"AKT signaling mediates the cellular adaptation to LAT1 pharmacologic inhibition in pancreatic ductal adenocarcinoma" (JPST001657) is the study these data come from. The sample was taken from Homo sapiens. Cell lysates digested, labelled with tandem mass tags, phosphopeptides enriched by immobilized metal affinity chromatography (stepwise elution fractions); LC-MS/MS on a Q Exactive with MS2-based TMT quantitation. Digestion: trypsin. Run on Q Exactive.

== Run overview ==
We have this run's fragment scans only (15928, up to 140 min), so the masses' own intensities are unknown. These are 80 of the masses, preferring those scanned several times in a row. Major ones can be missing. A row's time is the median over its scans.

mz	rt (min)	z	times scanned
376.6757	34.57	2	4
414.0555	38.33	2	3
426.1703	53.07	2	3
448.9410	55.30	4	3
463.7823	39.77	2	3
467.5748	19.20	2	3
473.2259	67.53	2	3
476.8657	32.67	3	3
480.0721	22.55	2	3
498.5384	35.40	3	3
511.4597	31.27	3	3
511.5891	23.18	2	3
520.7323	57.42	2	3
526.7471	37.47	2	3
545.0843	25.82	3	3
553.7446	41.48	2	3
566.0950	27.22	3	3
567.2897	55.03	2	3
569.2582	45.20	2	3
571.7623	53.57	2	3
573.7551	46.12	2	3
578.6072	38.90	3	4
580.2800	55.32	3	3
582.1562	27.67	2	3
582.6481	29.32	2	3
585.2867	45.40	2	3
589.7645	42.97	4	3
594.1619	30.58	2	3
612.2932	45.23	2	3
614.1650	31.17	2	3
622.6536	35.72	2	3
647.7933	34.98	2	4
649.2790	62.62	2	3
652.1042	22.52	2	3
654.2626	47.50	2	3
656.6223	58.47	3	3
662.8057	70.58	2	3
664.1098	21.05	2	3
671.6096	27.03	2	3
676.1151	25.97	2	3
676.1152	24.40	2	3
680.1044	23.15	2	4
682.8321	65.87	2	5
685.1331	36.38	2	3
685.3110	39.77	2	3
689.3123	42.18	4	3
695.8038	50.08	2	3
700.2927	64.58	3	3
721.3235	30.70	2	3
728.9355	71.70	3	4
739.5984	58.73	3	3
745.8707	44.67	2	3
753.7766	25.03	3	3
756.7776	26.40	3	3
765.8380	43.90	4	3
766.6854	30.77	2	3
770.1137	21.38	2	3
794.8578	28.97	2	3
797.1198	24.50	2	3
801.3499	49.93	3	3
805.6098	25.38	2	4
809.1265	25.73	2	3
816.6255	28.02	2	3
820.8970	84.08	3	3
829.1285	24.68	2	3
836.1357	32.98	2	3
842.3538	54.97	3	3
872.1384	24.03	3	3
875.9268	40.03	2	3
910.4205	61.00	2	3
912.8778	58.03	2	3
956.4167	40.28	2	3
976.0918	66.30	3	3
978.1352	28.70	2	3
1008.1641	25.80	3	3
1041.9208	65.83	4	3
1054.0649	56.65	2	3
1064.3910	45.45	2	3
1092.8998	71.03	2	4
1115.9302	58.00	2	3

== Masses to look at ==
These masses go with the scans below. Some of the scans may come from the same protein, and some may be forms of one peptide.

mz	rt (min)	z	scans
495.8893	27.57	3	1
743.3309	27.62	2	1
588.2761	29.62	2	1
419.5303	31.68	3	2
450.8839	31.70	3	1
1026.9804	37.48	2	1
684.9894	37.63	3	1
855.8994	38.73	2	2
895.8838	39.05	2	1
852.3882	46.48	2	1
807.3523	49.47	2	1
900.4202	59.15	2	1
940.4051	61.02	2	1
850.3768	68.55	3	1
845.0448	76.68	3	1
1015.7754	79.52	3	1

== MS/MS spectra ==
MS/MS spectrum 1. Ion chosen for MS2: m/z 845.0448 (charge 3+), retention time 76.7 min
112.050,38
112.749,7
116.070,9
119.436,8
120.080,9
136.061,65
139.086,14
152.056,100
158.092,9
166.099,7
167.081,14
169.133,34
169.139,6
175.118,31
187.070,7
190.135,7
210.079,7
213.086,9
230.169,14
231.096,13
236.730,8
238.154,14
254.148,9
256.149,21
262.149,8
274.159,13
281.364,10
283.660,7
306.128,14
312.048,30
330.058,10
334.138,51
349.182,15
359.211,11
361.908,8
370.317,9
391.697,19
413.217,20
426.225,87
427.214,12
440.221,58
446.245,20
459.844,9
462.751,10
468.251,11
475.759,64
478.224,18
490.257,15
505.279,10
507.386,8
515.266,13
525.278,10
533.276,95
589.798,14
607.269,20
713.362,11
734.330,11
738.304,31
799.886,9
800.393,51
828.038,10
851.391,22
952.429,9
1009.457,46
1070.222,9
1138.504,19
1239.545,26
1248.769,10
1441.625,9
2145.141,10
Top hit: [+229.1629]-ESSPTS[+79.9663]PVAETEGTIMEESSR
ID confidence: 70%
Lower-ranked matches: [+229.1629]-ESSPT[+79.9663]SPVAETEGTIMEESSR 25%
Source protein: E3 ubiquitin-protein ligase UBR2 (UBR2, Q8IWV8)
Annotated peaks under the best match: b3 = 533.276, b6-H3PO4 = 800.393, y9 = 1009.457, y6 = 738.304, y1 = 175.118, y11 = 1239.545, y7 = 851.391, y5 = 607.269, b2 = 446.245, y10 = 1138.504, y4 = 478.224, y3 = 349.182, intact tag = 230.169, b3-H2O = 515.266, b5-H2O = 713.362, b1 = 359.211, a3 = 505.279, y1-NH3 = 158.092, y8 = 952.429, y2 = 262.149

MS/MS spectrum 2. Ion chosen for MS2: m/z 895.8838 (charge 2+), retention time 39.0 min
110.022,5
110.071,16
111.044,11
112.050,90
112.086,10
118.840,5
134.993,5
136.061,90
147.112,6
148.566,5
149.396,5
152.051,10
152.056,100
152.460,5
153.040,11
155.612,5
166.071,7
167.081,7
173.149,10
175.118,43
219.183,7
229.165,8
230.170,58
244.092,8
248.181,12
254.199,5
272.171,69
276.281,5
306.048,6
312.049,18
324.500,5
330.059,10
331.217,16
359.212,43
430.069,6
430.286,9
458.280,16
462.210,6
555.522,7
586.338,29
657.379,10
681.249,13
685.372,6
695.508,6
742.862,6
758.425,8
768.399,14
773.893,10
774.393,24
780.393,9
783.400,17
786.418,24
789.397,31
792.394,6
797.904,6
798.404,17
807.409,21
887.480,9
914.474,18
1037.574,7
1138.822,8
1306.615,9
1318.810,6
Top hit: [+229.1629]-EVQAEQPS[+79.9663]SSS[+79.9663]PR
ID confidence: 35%
Lower-ranked matches: [+229.1629]-EVQAEQPSSS[+79.9663]S[+79.9663]PR 25%; [+229.1629]-EVQAEQPSS[+79.9663]SS[+79.9663]PR 25%
Source protein: RNA-binding motif protein, X-linked 2 (RBMX2, Q9Y388)
Annotated peaks under the best match: y2 = 272.171, intact tag = 230.170, b1 = 359.212, y1 = 175.118, b3 = 586.338, b5 = 786.418, b6 = 914.474, a1 = 331.217, b2 = 458.280, b4 = 657.379, Imm-R-NH3 = 112.086, a2 = 430.286, a5 = 758.425

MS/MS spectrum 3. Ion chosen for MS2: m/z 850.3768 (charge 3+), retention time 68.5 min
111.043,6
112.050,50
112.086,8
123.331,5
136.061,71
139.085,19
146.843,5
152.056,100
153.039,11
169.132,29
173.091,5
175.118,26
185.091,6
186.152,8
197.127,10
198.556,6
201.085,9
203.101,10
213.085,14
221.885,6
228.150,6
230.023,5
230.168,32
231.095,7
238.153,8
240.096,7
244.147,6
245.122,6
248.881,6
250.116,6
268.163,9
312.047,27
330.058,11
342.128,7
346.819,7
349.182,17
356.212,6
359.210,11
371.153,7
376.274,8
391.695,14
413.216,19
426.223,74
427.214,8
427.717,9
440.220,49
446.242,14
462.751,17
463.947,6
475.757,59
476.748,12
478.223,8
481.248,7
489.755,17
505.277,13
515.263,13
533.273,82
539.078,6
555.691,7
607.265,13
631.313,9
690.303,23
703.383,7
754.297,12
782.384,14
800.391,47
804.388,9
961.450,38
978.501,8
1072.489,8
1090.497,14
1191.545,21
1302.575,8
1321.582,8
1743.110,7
Top hit: [+229.1629]-ESSPTS[+79.9663]PVAETEGTIM[+15.9949]EESSR
ID confidence: 55%
Lower-ranked matches: [+229.1629]-ESSPT[+79.9663]SPVAETEGTIM[+15.9949]EESSR 30%
Source protein: E3 ubiquitin-protein ligase UBR2 (UBR2, Q8IWV8)
Annotated peaks under the best match: b3 = 533.273, b6-H3PO4 = 800.391, y9-CH4SO = 961.450, intact tag = 230.168, y1 = 175.118, y6-CH4SO = 690.303, y11-CH4SO = 1191.545, y3 = 349.182, b2 = 446.242, y10-CH4SO = 1090.497, y5 = 607.265, a3 = 505.277, b3-H2O = 515.263, y6 = 754.297, b1 = 359.210, int(PVA) = 268.163, y4 = 478.223, Imm-R-NH3 = 112.086, y2-NH3 = 245.122

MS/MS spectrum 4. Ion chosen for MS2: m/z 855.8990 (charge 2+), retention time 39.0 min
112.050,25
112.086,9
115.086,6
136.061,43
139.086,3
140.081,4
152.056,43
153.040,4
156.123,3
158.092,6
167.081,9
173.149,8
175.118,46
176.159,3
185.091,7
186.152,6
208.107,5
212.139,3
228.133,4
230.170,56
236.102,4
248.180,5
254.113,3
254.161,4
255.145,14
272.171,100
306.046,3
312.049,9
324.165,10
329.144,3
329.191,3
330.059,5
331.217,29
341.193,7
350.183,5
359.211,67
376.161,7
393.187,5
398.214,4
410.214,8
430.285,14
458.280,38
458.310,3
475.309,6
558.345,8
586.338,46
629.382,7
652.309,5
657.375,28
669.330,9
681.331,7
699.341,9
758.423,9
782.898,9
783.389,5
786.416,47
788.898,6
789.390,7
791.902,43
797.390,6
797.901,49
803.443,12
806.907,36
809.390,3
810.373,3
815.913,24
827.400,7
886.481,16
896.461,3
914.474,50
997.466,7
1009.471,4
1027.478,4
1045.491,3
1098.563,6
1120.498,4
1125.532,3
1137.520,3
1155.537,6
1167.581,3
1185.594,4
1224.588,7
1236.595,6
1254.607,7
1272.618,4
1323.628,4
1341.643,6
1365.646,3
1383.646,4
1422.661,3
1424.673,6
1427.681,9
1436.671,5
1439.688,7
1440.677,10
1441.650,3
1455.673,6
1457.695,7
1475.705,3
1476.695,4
Top hit: [+229.1629]-EVQAEQPSSSS[+79.9663]PR
ID confidence: 99%
Lower-ranked matches: n/a
Source protein: RNA-binding motif protein, X-linked 2 (RBMX2, Q9Y388)
Annotated peaks: y2 = 272.171, b1 = 359.211, intact tag = 230.170, b6 = 914.474, b5 = 786.416, y1 = 175.118, b3 = 586.338, b2 = 458.280, prec-H3PO4 2+ = 806.907, a1 = 331.217, b4 = 657.375, a6 = 886.481, y2-NH3 = 255.145, a2 = 430.285, y7-H3PO4 = 699.341, int(PS-H2O) = 167.081, a5 = 758.423, Imm-R-NH3 = 112.086, a3 = 558.345, a4 = 629.382, y8-H3PO4 = 827.400, int(PS) = 185.091, b10-H2O = 1254.607, y3-H3PO4 = 341.193, b11-H3PO4 = 1341.643, y1-NH3 = 158.092, y11-H3PO4 = 1155.537, b8 = 1098.563, b9 = 1185.594, int(VQ) = 228.133, y2-H2O = 254.161, y10-H3PO4 = 1027.478, b10 = 1272.618, b6-H2O = 896.461, int(QAE) = 329.144, b9-H2O = 1167.581

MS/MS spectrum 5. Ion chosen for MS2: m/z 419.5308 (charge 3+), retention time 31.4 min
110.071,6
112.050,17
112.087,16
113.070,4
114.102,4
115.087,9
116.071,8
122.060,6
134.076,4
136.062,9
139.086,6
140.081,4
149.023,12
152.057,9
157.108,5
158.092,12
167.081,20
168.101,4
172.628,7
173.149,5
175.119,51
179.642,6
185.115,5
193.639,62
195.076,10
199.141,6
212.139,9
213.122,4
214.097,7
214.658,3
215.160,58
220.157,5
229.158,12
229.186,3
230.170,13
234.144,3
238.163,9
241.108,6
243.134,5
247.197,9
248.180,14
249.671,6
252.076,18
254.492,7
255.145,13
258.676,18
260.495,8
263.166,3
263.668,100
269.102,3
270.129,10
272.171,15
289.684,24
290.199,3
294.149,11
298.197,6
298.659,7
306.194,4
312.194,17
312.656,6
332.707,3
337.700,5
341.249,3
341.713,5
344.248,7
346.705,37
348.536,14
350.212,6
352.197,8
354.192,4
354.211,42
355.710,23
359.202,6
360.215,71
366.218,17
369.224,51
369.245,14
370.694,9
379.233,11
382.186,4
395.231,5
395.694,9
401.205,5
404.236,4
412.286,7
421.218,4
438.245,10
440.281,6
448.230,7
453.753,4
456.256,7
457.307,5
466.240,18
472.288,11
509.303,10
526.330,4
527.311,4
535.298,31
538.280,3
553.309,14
Top hit: [+229.1629]-RAS[+79.9663]PS[+79.9663]PPR
ID confidence: 99%
Lower-ranked matches: n/a
Source protein: Zinc finger protein 318 (ZNF318, Q5VUA4)
Annotated peaks: b3-H3PO4 2+ = 263.668, b1 2+ = 193.639, y1 = 175.119, y3 = 369.224, y5-H3PO4 = 535.298, b4-H3PO4 2+ = 312.194, Imm-R-NH3 = 112.087, y2 = 272.171, intact tag = 230.170, y2-NH3 = 255.145, y1-NH3 = 158.092, b2 2+ = 229.158, y4-H3PO4 = 438.245, b5-H3PO4 2+ = 395.694, y3-NH3 = 352.197, b2-NH3 = 440.281, b3 2+ = 312.656, b2 = 457.307, y3 2+ = 185.115, y1-H2O = 157.108, b3-H3PO4 = 526.330

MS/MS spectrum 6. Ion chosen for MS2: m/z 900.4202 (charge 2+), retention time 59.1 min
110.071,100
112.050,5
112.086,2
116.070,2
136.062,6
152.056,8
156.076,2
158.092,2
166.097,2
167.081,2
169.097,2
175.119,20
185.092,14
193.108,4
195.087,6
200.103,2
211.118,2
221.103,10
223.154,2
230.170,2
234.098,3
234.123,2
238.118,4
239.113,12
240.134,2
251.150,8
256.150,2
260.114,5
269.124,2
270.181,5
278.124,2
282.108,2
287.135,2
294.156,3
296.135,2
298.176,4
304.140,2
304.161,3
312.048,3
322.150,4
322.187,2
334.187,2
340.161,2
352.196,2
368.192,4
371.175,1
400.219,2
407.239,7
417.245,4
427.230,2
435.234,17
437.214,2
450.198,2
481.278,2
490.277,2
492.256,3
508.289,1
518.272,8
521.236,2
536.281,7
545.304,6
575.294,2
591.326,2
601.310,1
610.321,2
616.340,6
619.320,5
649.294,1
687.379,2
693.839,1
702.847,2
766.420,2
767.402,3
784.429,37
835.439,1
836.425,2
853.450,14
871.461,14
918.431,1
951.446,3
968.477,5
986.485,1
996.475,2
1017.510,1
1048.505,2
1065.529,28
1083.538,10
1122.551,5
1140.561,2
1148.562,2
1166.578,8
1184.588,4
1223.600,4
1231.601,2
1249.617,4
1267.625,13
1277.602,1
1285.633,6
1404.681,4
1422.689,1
Top hit: [+42.0106]-AALHTT[+79.9663]PDSPAAQLER
ID confidence: 80%
Lower-ranked matches: [+42.0106]-AALHT[+79.9663]TPDSPAAQLER 15%
Source protein: Zinc finger protein 316 (ZNF316, A6NFI3)
Annotated peaks under the best match: Imm-H = 110.071, y7 = 784.429, y10-H2O = 1065.529, y1 = 175.119, b4 = 435.234, y8 = 871.461, b2 = 185.092, y8-H2O = 853.450, y12-H3PO4 = 1267.625, int(HT) = 239.113, int(HT-H2O) = 221.103, y10 = 1083.538, y11-H3PO4 = 1166.578, b5-H2O = 518.272, int(LH) = 251.150, a4 = 407.239, b5 = 536.281, y4 = 545.304, y5 = 616.340, y9-H2O = 968.477, a3 = 270.181, b6-H3PO4 = 619.320, b3 = 298.176, int(PAAQ) = 368.192, y3 = 417.245, y13-H3PO4 = 1404.681, y7-NH3 = 767.402, y2 = 304.161, int(LHT) = 352.196, y7-H2O = 766.420, int(LHT-H2O) = 334.187, int(PAA) = 240.134, Imm-R-NH3 = 112.086, y1-NH3 = 158.092, int(HT-CO) = 211.118, b2-H2O = 167.081, int(ALH) = 322.187, y3-NH3 = 400.219, y13-H3PO4 2+ = 702.847, int(AQ) = 200.103, y6 = 687.379, int(LH-CO) = 223.154, y2-NH3 = 287.135, int(PAAQLE) = 610.321, y8-H2O 2+ = 427.230, int(PAAQL) = 481.278, int(PA) = 169.097, y9 = 986.485, a5 = 508.289, b9-H3PO4 = 918.431

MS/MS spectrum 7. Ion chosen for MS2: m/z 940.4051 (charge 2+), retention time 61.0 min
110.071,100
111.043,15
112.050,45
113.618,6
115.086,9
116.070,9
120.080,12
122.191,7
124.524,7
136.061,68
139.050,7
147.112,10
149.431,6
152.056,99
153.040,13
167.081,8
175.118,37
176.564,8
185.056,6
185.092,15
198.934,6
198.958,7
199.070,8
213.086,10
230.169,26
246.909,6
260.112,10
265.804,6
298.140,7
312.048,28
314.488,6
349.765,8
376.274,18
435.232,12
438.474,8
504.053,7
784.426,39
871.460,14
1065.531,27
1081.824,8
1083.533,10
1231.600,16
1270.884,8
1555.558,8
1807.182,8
Top hit: [+42.0106]-AALHT[+79.9663]T[+79.9663]PDSPAAQLER
ID confidence: 90%
Lower-ranked matches: n/a
Source protein: Zinc finger protein 316 (ZNF316, A6NFI3)
Annotated peaks: Imm-H = 110.071, y7 = 784.426, y1 = 175.118, y10-H2O = 1065.531, b2 = 185.092, y8 = 871.460, b4 = 435.232, y10 = 1083.533, b2-H2O = 167.081

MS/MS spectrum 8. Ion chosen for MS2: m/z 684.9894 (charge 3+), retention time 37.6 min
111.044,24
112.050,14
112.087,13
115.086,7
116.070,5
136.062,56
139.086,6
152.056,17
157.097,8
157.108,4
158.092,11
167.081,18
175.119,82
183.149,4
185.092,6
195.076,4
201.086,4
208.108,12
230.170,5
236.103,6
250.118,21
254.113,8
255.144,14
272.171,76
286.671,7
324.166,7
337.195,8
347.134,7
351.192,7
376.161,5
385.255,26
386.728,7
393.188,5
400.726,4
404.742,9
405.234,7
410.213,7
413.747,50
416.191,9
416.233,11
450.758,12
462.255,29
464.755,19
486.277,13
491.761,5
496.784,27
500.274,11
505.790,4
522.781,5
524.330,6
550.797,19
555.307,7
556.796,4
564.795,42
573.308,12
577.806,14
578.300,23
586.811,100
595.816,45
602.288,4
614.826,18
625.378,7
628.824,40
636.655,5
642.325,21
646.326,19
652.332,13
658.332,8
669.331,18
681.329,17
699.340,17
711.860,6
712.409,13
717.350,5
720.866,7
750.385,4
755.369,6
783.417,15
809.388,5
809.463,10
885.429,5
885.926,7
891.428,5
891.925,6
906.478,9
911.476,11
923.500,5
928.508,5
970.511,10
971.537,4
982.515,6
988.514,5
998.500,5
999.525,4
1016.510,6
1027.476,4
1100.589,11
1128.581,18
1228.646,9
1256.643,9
Relative to scan 4, this peptide measures about 342.16 Da heavier. Recurring here: scan 4's y1 and y2. Moved by the same mass: scan 4's b3 to 928.508 (b6 here), b5 to 1128.581 (b8 here), b6 to 1256.643 (b9 here).
Top hit: [+229.1629]-ADREVQAEQPSSSS[+79.9663]PR
ID confidence: 70%
Lower-ranked matches: [+229.1629]-ADREVQAEQPS[+79.9663]SSSPR 15%; [+229.1629]-ADREVQAEQPSS[+79.9663]SSPR 10%; [+229.1629]-ADREVQAEQPSSS[+79.9663]SPR 5%
Source protein: RNA-binding motif protein, X-linked 2 (RBMX2, Q9Y388)
Annotated peaks under the best match: y1 = 175.119, y2 = 272.171, b8 2+ = 564.795, b9 2+ = 628.824, b6 2+ = 464.755, b8 = 1128.581, y7-H3PO4 = 699.340, b5-NH3 = 783.417, y2-NH3 = 255.144, prec-H3PO4 3+ = 652.332, Imm-R-NH3 = 112.087, a8 = 1100.589, b2 = 416.233, y1-NH3 = 158.092, b7 2+ = 500.274, b6-NH3 = 911.476, b9 = 1256.643, a9 = 1228.646, b4 2+ = 351.192, b11 2+ = 720.866, b3 2+ = 286.671, b3-NH3 = 555.307, b12-H2O 2+ = 755.369, b7-NH3 = 982.515, b11-H2O 2+ = 711.860, b6 = 928.508, intact tag = 230.170, b7-NH3 2+ = 491.761, y1-H2O = 157.108, y10-H3PO4 = 1027.476, b5 2+ = 400.726, y6-H3PO4 = 602.288

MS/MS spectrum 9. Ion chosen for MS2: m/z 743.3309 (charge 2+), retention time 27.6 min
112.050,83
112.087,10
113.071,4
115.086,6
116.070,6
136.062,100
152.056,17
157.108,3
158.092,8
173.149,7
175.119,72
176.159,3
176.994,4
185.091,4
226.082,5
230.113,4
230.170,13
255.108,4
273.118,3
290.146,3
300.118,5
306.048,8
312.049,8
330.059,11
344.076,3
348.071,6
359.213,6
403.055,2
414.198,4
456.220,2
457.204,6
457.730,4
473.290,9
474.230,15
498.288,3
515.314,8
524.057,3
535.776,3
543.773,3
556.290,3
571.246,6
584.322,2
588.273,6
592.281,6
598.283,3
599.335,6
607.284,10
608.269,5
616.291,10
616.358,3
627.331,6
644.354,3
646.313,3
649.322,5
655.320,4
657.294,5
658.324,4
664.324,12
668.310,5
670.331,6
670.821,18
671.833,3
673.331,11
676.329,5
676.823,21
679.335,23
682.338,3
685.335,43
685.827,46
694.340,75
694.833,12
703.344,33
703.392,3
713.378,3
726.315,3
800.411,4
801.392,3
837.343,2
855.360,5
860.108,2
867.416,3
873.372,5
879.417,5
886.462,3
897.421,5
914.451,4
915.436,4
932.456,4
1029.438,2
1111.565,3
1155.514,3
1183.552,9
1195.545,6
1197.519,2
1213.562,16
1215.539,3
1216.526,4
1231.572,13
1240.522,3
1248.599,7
Top hit: [+229.1629]-ERESS[+79.9663]NPSDR
ID confidence: 90%
Lower-ranked matches: [+229.1629]-ERES[+79.9663]SNPSDR 5%
Source protein: RNA-binding motif protein, X-linked 2 (RBMX2, Q9Y388)
Annotated peaks under the best match: prec-H3PO4 2+ = 694.340, y1 = 175.119, b9-H3PO4 = 1213.562, y4 = 474.230, intact tag = 230.170, b9-H3PO4 2+ = 607.284, Imm-R-NH3 = 112.087, y1-NH3 = 158.092, b2 = 515.314, y5 = 588.273, b1 = 359.213, y4-NH3 = 457.204, y5-NH3 = 571.246, b3-NH3 = 627.331, int(PSD) = 300.118, y6-H3PO4 = 657.294, y8-H3PO4 = 873.372, b6-H3PO4 = 914.451, b6-H3PO4 2+ = 457.730, b5-H3PO4 = 800.411, b3 = 644.354, b2-NH3 = 498.288, b4-H2O = 713.378, y2 = 290.146, y1-H2O = 157.108, a3 = 616.358, y2-NH3 = 273.118, y4-H2O = 456.220

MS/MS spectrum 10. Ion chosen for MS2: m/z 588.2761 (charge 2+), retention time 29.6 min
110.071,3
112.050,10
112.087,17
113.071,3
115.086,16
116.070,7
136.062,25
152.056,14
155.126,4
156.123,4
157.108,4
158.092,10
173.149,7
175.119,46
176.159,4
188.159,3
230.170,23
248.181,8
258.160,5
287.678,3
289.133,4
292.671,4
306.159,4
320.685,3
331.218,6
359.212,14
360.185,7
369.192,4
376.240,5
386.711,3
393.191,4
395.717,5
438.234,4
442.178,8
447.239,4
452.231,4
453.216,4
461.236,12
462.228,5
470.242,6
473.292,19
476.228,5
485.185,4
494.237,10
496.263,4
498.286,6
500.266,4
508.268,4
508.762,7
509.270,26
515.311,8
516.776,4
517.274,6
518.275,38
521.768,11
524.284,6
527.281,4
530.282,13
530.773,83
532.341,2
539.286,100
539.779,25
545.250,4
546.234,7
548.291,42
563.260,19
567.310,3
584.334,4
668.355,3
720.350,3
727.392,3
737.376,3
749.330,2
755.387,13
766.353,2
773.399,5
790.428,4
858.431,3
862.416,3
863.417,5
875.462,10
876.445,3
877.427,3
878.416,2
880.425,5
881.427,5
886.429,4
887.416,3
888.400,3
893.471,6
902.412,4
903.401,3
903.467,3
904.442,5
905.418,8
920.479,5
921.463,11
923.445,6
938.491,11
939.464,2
Top hit: [+229.1629]-ERS[+79.9663]TSMR
ID confidence: 95%
Lower-ranked matches: n/a
Source protein: Splicing regulatory glutamine/lysine-rich protein 1 (SREK1, Q8WXA9)
Annotated peaks: prec-H3PO4 2+ = 539.286, y1 = 175.119, intact tag = 230.170, y5-H3PO4 = 563.260, Imm-R-NH3 = 112.087, b1 = 359.212, y4 = 494.237, y1-NH3 = 158.092, b2 = 515.311, y6-H3PO4 2+ = 360.185, b2-NH3 = 498.286, a1 = 331.218, y4-H2O = 476.228, y2-NH3 = 289.133, y1-H2O = 157.108, y3 = 393.191, y2 = 306.159, b3-H3PO4 = 584.334, b6-H3PO4 2+ = 452.231, b5-H3PO4 2+ = 386.711

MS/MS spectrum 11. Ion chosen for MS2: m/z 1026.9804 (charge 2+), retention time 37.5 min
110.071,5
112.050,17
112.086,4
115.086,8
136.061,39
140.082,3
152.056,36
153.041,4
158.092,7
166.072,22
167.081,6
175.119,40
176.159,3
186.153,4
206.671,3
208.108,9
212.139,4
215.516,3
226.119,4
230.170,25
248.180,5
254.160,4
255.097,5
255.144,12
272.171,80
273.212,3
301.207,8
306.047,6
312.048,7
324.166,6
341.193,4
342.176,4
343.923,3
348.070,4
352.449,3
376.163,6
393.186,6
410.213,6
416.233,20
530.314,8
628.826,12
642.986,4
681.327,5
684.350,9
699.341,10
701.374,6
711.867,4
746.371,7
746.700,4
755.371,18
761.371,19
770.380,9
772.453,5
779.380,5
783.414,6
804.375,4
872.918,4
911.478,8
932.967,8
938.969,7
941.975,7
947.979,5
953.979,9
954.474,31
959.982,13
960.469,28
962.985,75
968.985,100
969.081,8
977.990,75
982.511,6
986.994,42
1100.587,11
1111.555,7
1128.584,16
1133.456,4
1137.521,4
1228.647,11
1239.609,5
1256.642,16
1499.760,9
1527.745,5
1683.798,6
Compared with scan 4, this peptide measures about 342.16 Da heavier. Recurring here: that scan's y1 and y2. Moved by the same mass: that scan's b1 to 701.374 (b4 here), b5 to 1128.584 (b8 here), b6 to 1256.642 (b9 here), b9 to 1527.745 (b12 here).
Top hit: [+229.1629]-ADREVQAEQPSSSS[+79.9663]PR
ID confidence: 70%
Lower-ranked matches: [+229.1629]-ADREVQAEQPSS[+79.9663]SSPR 10%; [+229.1629]-ADREVQAEQPS[+79.9663]SSSPR 10%; [+229.1629]-ADREVQAEQPSSS[+79.9663]SPR 5%
Source protein: RNA-binding motif protein, X-linked 2 (RBMX2, Q9Y388)
Annotated peaks under the best match: y2 = 272.171, prec-H3PO4 2+ = 977.990, y1 = 175.119, intact tag = 230.170, b2 = 416.233, b12-H2O 2+ = 755.371, b8 = 1128.584, b9 = 1256.642, b9 2+ = 628.826, y2-NH3 = 255.144, a9 = 1228.647, a8 = 1100.587, y7-H3PO4 = 699.341, a12 = 1499.760, b4-NH3 = 684.350, y14-H3PO4 2+ = 770.380, b6-NH3 = 911.478, b1 = 301.207, b8-NH3 = 1111.555, y1-NH3 = 158.092, b4 = 701.374, b5-NH3 = 783.414, b7-NH3 = 982.511, b14-H3PO4 = 1683.798, b12 = 1527.745, b9-NH3 = 1239.609, Imm-R-NH3 = 112.086, y2-H2O = 254.160, y3-H3PO4 = 341.193, b11-H2O 2+ = 711.867, a1 = 273.212

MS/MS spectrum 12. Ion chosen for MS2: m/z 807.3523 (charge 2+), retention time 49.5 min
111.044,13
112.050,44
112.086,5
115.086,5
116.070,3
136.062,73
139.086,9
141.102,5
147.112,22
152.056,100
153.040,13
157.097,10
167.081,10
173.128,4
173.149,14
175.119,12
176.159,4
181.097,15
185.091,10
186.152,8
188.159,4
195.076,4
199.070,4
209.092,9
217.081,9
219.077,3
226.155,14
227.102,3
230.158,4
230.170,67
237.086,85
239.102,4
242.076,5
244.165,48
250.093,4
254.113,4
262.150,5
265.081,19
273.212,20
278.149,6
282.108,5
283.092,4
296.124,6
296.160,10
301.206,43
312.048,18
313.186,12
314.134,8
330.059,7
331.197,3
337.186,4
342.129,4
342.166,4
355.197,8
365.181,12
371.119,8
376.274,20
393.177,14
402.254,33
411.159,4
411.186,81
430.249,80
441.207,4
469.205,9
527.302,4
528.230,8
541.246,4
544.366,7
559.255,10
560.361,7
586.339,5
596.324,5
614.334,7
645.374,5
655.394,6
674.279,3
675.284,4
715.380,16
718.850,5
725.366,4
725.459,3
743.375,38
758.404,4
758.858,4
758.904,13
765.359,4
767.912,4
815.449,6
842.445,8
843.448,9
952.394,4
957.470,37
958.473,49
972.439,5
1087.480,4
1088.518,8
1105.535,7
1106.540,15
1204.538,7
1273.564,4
Top hit: unknown

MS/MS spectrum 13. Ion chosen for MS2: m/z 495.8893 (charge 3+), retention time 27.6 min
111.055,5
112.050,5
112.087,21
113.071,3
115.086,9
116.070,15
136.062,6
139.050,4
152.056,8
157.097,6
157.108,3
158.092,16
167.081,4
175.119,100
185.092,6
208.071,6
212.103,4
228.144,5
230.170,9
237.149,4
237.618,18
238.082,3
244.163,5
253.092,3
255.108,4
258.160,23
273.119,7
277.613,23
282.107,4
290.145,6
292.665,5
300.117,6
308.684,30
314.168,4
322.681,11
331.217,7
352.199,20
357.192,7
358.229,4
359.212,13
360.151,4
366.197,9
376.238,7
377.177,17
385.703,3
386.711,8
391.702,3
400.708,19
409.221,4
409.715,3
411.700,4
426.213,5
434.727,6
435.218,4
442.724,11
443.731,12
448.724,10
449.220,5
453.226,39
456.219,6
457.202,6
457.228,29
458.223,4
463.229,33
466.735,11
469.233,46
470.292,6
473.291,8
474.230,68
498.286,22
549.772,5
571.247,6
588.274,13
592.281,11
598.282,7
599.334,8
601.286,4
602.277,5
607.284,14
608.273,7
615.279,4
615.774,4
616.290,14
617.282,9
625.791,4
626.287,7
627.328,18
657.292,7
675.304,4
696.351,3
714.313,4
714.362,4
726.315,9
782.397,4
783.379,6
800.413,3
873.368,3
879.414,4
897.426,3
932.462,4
The same neutral mass as scan 9, at another charge and at about the same time. The peaks in common include that scan's b1, y1, y2, y4 and y5.
Top hit: [+229.1629]-ERESS[+79.9663]NPSDR
ID confidence: 60%
Lower-ranked matches: [+229.1629]-ERES[+79.9663]SNPSDR 40%
Source protein: RNA-binding motif protein, X-linked 2 (RBMX2, Q9Y388)
Annotated peaks under the best match: y1 = 175.119, y4 = 474.230, prec-H3PO4 3+ = 463.229, b2 2+ = 258.160, b2-NH3 = 498.286, Imm-R-NH3 = 112.087, b5-H3PO4 2+ = 400.708, b3-NH3 = 627.328, y4 2+ = 237.618, y3 = 377.177, y1-NH3 = 158.092, b9-H3PO4 2+ = 607.284, b1 = 359.212, y5 = 588.274, b3 2+ = 322.681, b4 2+ = 366.197, intact tag = 230.170, b4-H2O 2+ = 357.192, y2-NH3 = 273.119, y6-H3PO4 = 657.292, a1 = 331.217, y4-H2O = 456.219, int(PSD) = 300.117, int(PS) = 185.092, y4-NH3 = 457.202, y5-NH3 = 571.247, int(PS-CO) = 157.097, y2 = 290.145, b8-H3PO4 2+ = 549.772, int(PS-H2O) = 167.081, y3-NH3 = 360.151, int(PSD-H2O) = 282.107, b4-NH3 = 714.362, b3-NH3 2+ = 314.168, int(NP) = 212.103, y1-H2O = 157.108, y8-H3PO4 = 873.368, b5-H3PO4 = 800.413

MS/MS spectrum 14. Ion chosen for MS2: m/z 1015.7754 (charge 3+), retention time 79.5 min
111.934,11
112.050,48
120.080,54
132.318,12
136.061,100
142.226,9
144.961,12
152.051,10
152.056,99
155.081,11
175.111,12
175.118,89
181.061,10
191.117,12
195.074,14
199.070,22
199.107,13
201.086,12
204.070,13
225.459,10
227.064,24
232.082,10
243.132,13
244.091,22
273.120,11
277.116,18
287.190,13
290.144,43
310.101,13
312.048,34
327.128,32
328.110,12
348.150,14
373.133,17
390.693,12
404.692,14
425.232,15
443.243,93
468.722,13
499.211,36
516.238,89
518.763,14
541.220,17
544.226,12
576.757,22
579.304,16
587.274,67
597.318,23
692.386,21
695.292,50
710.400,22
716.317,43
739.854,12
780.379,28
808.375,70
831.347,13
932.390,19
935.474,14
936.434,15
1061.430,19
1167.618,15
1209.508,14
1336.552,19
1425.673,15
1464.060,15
Top hit: [+229.1629]-GSS[+79.9663]PGIQDTLEAEDGAFETDEAPEDR
ID confidence: 80%
Lower-ranked matches: [+229.1629]-GS[+79.9663]SPGIQDTLEAEDGAFETDEAPEDR 20%
Source protein: WD repeat-containing protein 3 (WDR3, Q9UNX4)
Annotated peaks under the best match: b3-H3PO4 = 443.243, y1 = 175.118, y4 = 516.238, b6 = 808.375, y5 = 587.274, Imm-F = 120.080, b5 = 695.292, y6 = 716.317, y2 = 290.144, y4-NH3 = 499.211, a6 = 780.379, b5-H3PO4 = 597.318, int(QD) = 244.091, b6-H3PO4 = 710.400, y9 = 1061.430, y12 = 1336.552, y8 = 932.390, int(FE) = 277.116, b3 = 541.220, int(AEDG) = 373.133, b7 = 936.434, b10-H3PO4 = 1167.618, y7 = 831.347, b1 = 287.190, int(LE) = 243.132, int(EA) = 201.086, y2-NH3 = 273.120, int(PG) = 155.081

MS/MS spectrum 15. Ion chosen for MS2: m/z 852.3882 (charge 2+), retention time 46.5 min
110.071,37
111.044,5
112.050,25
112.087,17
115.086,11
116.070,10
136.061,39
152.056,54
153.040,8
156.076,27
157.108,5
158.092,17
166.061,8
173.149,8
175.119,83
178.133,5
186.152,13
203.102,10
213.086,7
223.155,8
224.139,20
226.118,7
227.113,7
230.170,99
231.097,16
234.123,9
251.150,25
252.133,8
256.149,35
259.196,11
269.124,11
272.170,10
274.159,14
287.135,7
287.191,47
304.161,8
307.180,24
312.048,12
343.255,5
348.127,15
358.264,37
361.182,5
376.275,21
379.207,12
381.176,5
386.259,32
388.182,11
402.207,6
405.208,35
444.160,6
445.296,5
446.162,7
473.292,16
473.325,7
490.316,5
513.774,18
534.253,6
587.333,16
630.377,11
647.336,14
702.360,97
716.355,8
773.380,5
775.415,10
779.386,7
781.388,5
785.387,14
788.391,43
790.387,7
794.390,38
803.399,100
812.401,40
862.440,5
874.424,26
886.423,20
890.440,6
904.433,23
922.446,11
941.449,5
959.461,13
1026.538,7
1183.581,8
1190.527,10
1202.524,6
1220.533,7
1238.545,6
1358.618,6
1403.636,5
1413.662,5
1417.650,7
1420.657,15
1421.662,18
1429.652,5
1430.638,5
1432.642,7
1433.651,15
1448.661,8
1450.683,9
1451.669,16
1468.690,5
Top hit: [+229.1629]-GVSNDTSS[+79.9663]LETER
ID confidence: 98%
Lower-ranked matches: n/a
Source protein: Histone-lysine N-methyltransferase EHMT2 (EHMT2, Q96KQ7)
Annotated peaks: intact tag = 230.170, b5 = 702.360, y1 = 175.119, b1 = 287.191, a2 = 358.264, y3 = 405.208, b2 = 386.259, y8-H3PO4 = 904.433, Imm-R-NH3 = 112.087, y1-NH3 = 158.092, b3 = 473.292, b4 = 587.333, y5 = 647.336, b8-H3PO4 = 959.461, a1 = 259.196, y3-NH3 = 388.182, y6-H3PO4 = 716.355, y2 = 304.161, y11-H3PO4 = 1220.533, y2-NH3 = 287.135, y4 = 534.253, b7 = 890.440, a3 = 445.296, a7 = 862.440, y1-H2O = 157.108

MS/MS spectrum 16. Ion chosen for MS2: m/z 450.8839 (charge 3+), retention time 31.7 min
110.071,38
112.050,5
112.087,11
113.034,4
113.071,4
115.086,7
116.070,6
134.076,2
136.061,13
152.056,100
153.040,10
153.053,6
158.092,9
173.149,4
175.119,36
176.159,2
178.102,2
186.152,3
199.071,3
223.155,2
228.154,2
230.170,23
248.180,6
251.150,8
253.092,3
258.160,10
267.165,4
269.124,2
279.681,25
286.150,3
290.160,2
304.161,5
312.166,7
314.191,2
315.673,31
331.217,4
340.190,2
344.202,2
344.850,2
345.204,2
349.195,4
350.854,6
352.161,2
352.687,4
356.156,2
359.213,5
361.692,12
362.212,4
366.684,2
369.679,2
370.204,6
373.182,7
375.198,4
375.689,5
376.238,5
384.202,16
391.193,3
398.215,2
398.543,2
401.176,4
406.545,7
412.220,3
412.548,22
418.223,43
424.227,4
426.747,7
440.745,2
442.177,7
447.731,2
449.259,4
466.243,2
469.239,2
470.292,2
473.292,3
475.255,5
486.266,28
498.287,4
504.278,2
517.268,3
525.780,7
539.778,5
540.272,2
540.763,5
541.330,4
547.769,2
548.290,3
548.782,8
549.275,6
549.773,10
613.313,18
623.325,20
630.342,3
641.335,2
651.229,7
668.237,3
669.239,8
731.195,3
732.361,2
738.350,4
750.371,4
Top hit: [+229.1629]-ERDHIS[+79.9663]ER
ID confidence: 99%
Lower-ranked matches: n/a
Source protein: Splicing regulatory glutamine/lysine-rich protein 1 (SREK1, Q8WXA9)
Annotated peaks: prec-H3PO4 3+ = 418.223, Imm-H = 110.071, y1 = 175.119, b3 2+ = 315.673, y4-H3PO4 = 486.266, intact tag = 230.170, y5-H3PO4 = 623.325, b3-NH3 = 613.313, b4 2+ = 384.202, Imm-R-NH3 = 112.087, b2 2+ = 258.160, y1-NH3 = 158.092, int(HI) = 251.150, y5-H3PO4 2+ = 312.166, y3-H3PO4 = 373.182, b7-H3PO4 2+ = 539.778, b1 = 359.213, b6-H3PO4 2+ = 475.255, b4-NH3 2+ = 375.689, y2 = 304.161, b4-NH3 = 750.371, a1 = 331.217, y6-H3PO4 = 738.350, b2-NH3 = 498.287, b4-H2O 2+ = 375.198, int(DH) = 253.092, y2-H2O = 286.150, b3 = 630.342, int(HI-CO) = 223.155, y7-H3PO4 2+ = 447.731, y6-H3PO4 2+ = 369.679, b5 2+ = 440.745

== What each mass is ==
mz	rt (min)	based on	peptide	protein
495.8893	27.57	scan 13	[+229.1629]-ERESS[+79.9663]NPSDR (site uncertain)	RBMX2
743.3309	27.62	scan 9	[+229.1629]-ERESS[+79.9663]NPSDR (site uncertain)	RBMX2
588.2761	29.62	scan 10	[+229.1629]-ERS[+79.9663]TSMR	SREK1
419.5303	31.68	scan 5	[+229.1629]-RAS[+79.9663]PS[+79.9663]PPR	ZNF318
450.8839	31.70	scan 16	[+229.1629]-ERDHIS[+79.9663]ER	SREK1
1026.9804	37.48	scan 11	[+229.1629]-ADREVQAEQPSSSS[+79.9663]PR (site uncertain)	RBMX2
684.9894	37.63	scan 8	[+229.1629]-ADREVQAEQPSSSS[+79.9663]PR (site uncertain)	RBMX2
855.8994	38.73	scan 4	[+229.1629]-EVQAEQPSSSS[+79.9663]PR	RBMX2
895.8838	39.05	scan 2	[+229.1629]-EVQAEQPS[+79.9663]SSS[+79.9663]PR (site uncertain)	RBMX2
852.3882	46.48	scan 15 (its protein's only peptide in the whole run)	[+229.1629]-GVSNDTSS[+79.9663]LETER	EHMT2 (rests on one peptide)
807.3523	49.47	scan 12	unknown	-
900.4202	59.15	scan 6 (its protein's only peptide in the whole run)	[+42.0106]-AALHTT[+79.9663]PDSPAAQLER (site uncertain)	ZNF316 (rests on one peptide)
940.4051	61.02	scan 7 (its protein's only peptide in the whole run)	[+42.0106]-AALHT[+79.9663]T[+79.9663]PDSPAAQLER	ZNF316 (rests on one peptide)
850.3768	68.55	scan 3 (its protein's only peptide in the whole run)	[+229.1629]-ESSPTS[+79.9663]PVAETEGTIM[+15.9949]EESSR (site uncertain)	UBR2 (rests on one peptide)
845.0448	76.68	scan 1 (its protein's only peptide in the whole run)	[+229.1629]-ESSPTS[+79.9663]PVAETEGTIMEESSR (site uncertain)	UBR2 (rests on one peptide)
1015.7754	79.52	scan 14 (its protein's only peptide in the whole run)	[+229.1629]-GSS[+79.9663]PGIQDTLEAEDGAFETDEAPEDR (site uncertain)	WDR3 (rests on one peptide)

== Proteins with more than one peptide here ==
- Scans 2, 4, 8, 9, 11 and 13: 3 peptides of RNA-binding motif protein, X-linked 2 (RBMX2, Q9Y388). These scans cover residues 175-190 and 310-319 of its 322 residues.
- Scans 10 and 16: 2 peptides of Splicing regulatory glutamine/lysine-rich protein 1 (SREK1, Q8WXA9). These scans cover residues 422-429 and 433-439 of its 508 residues.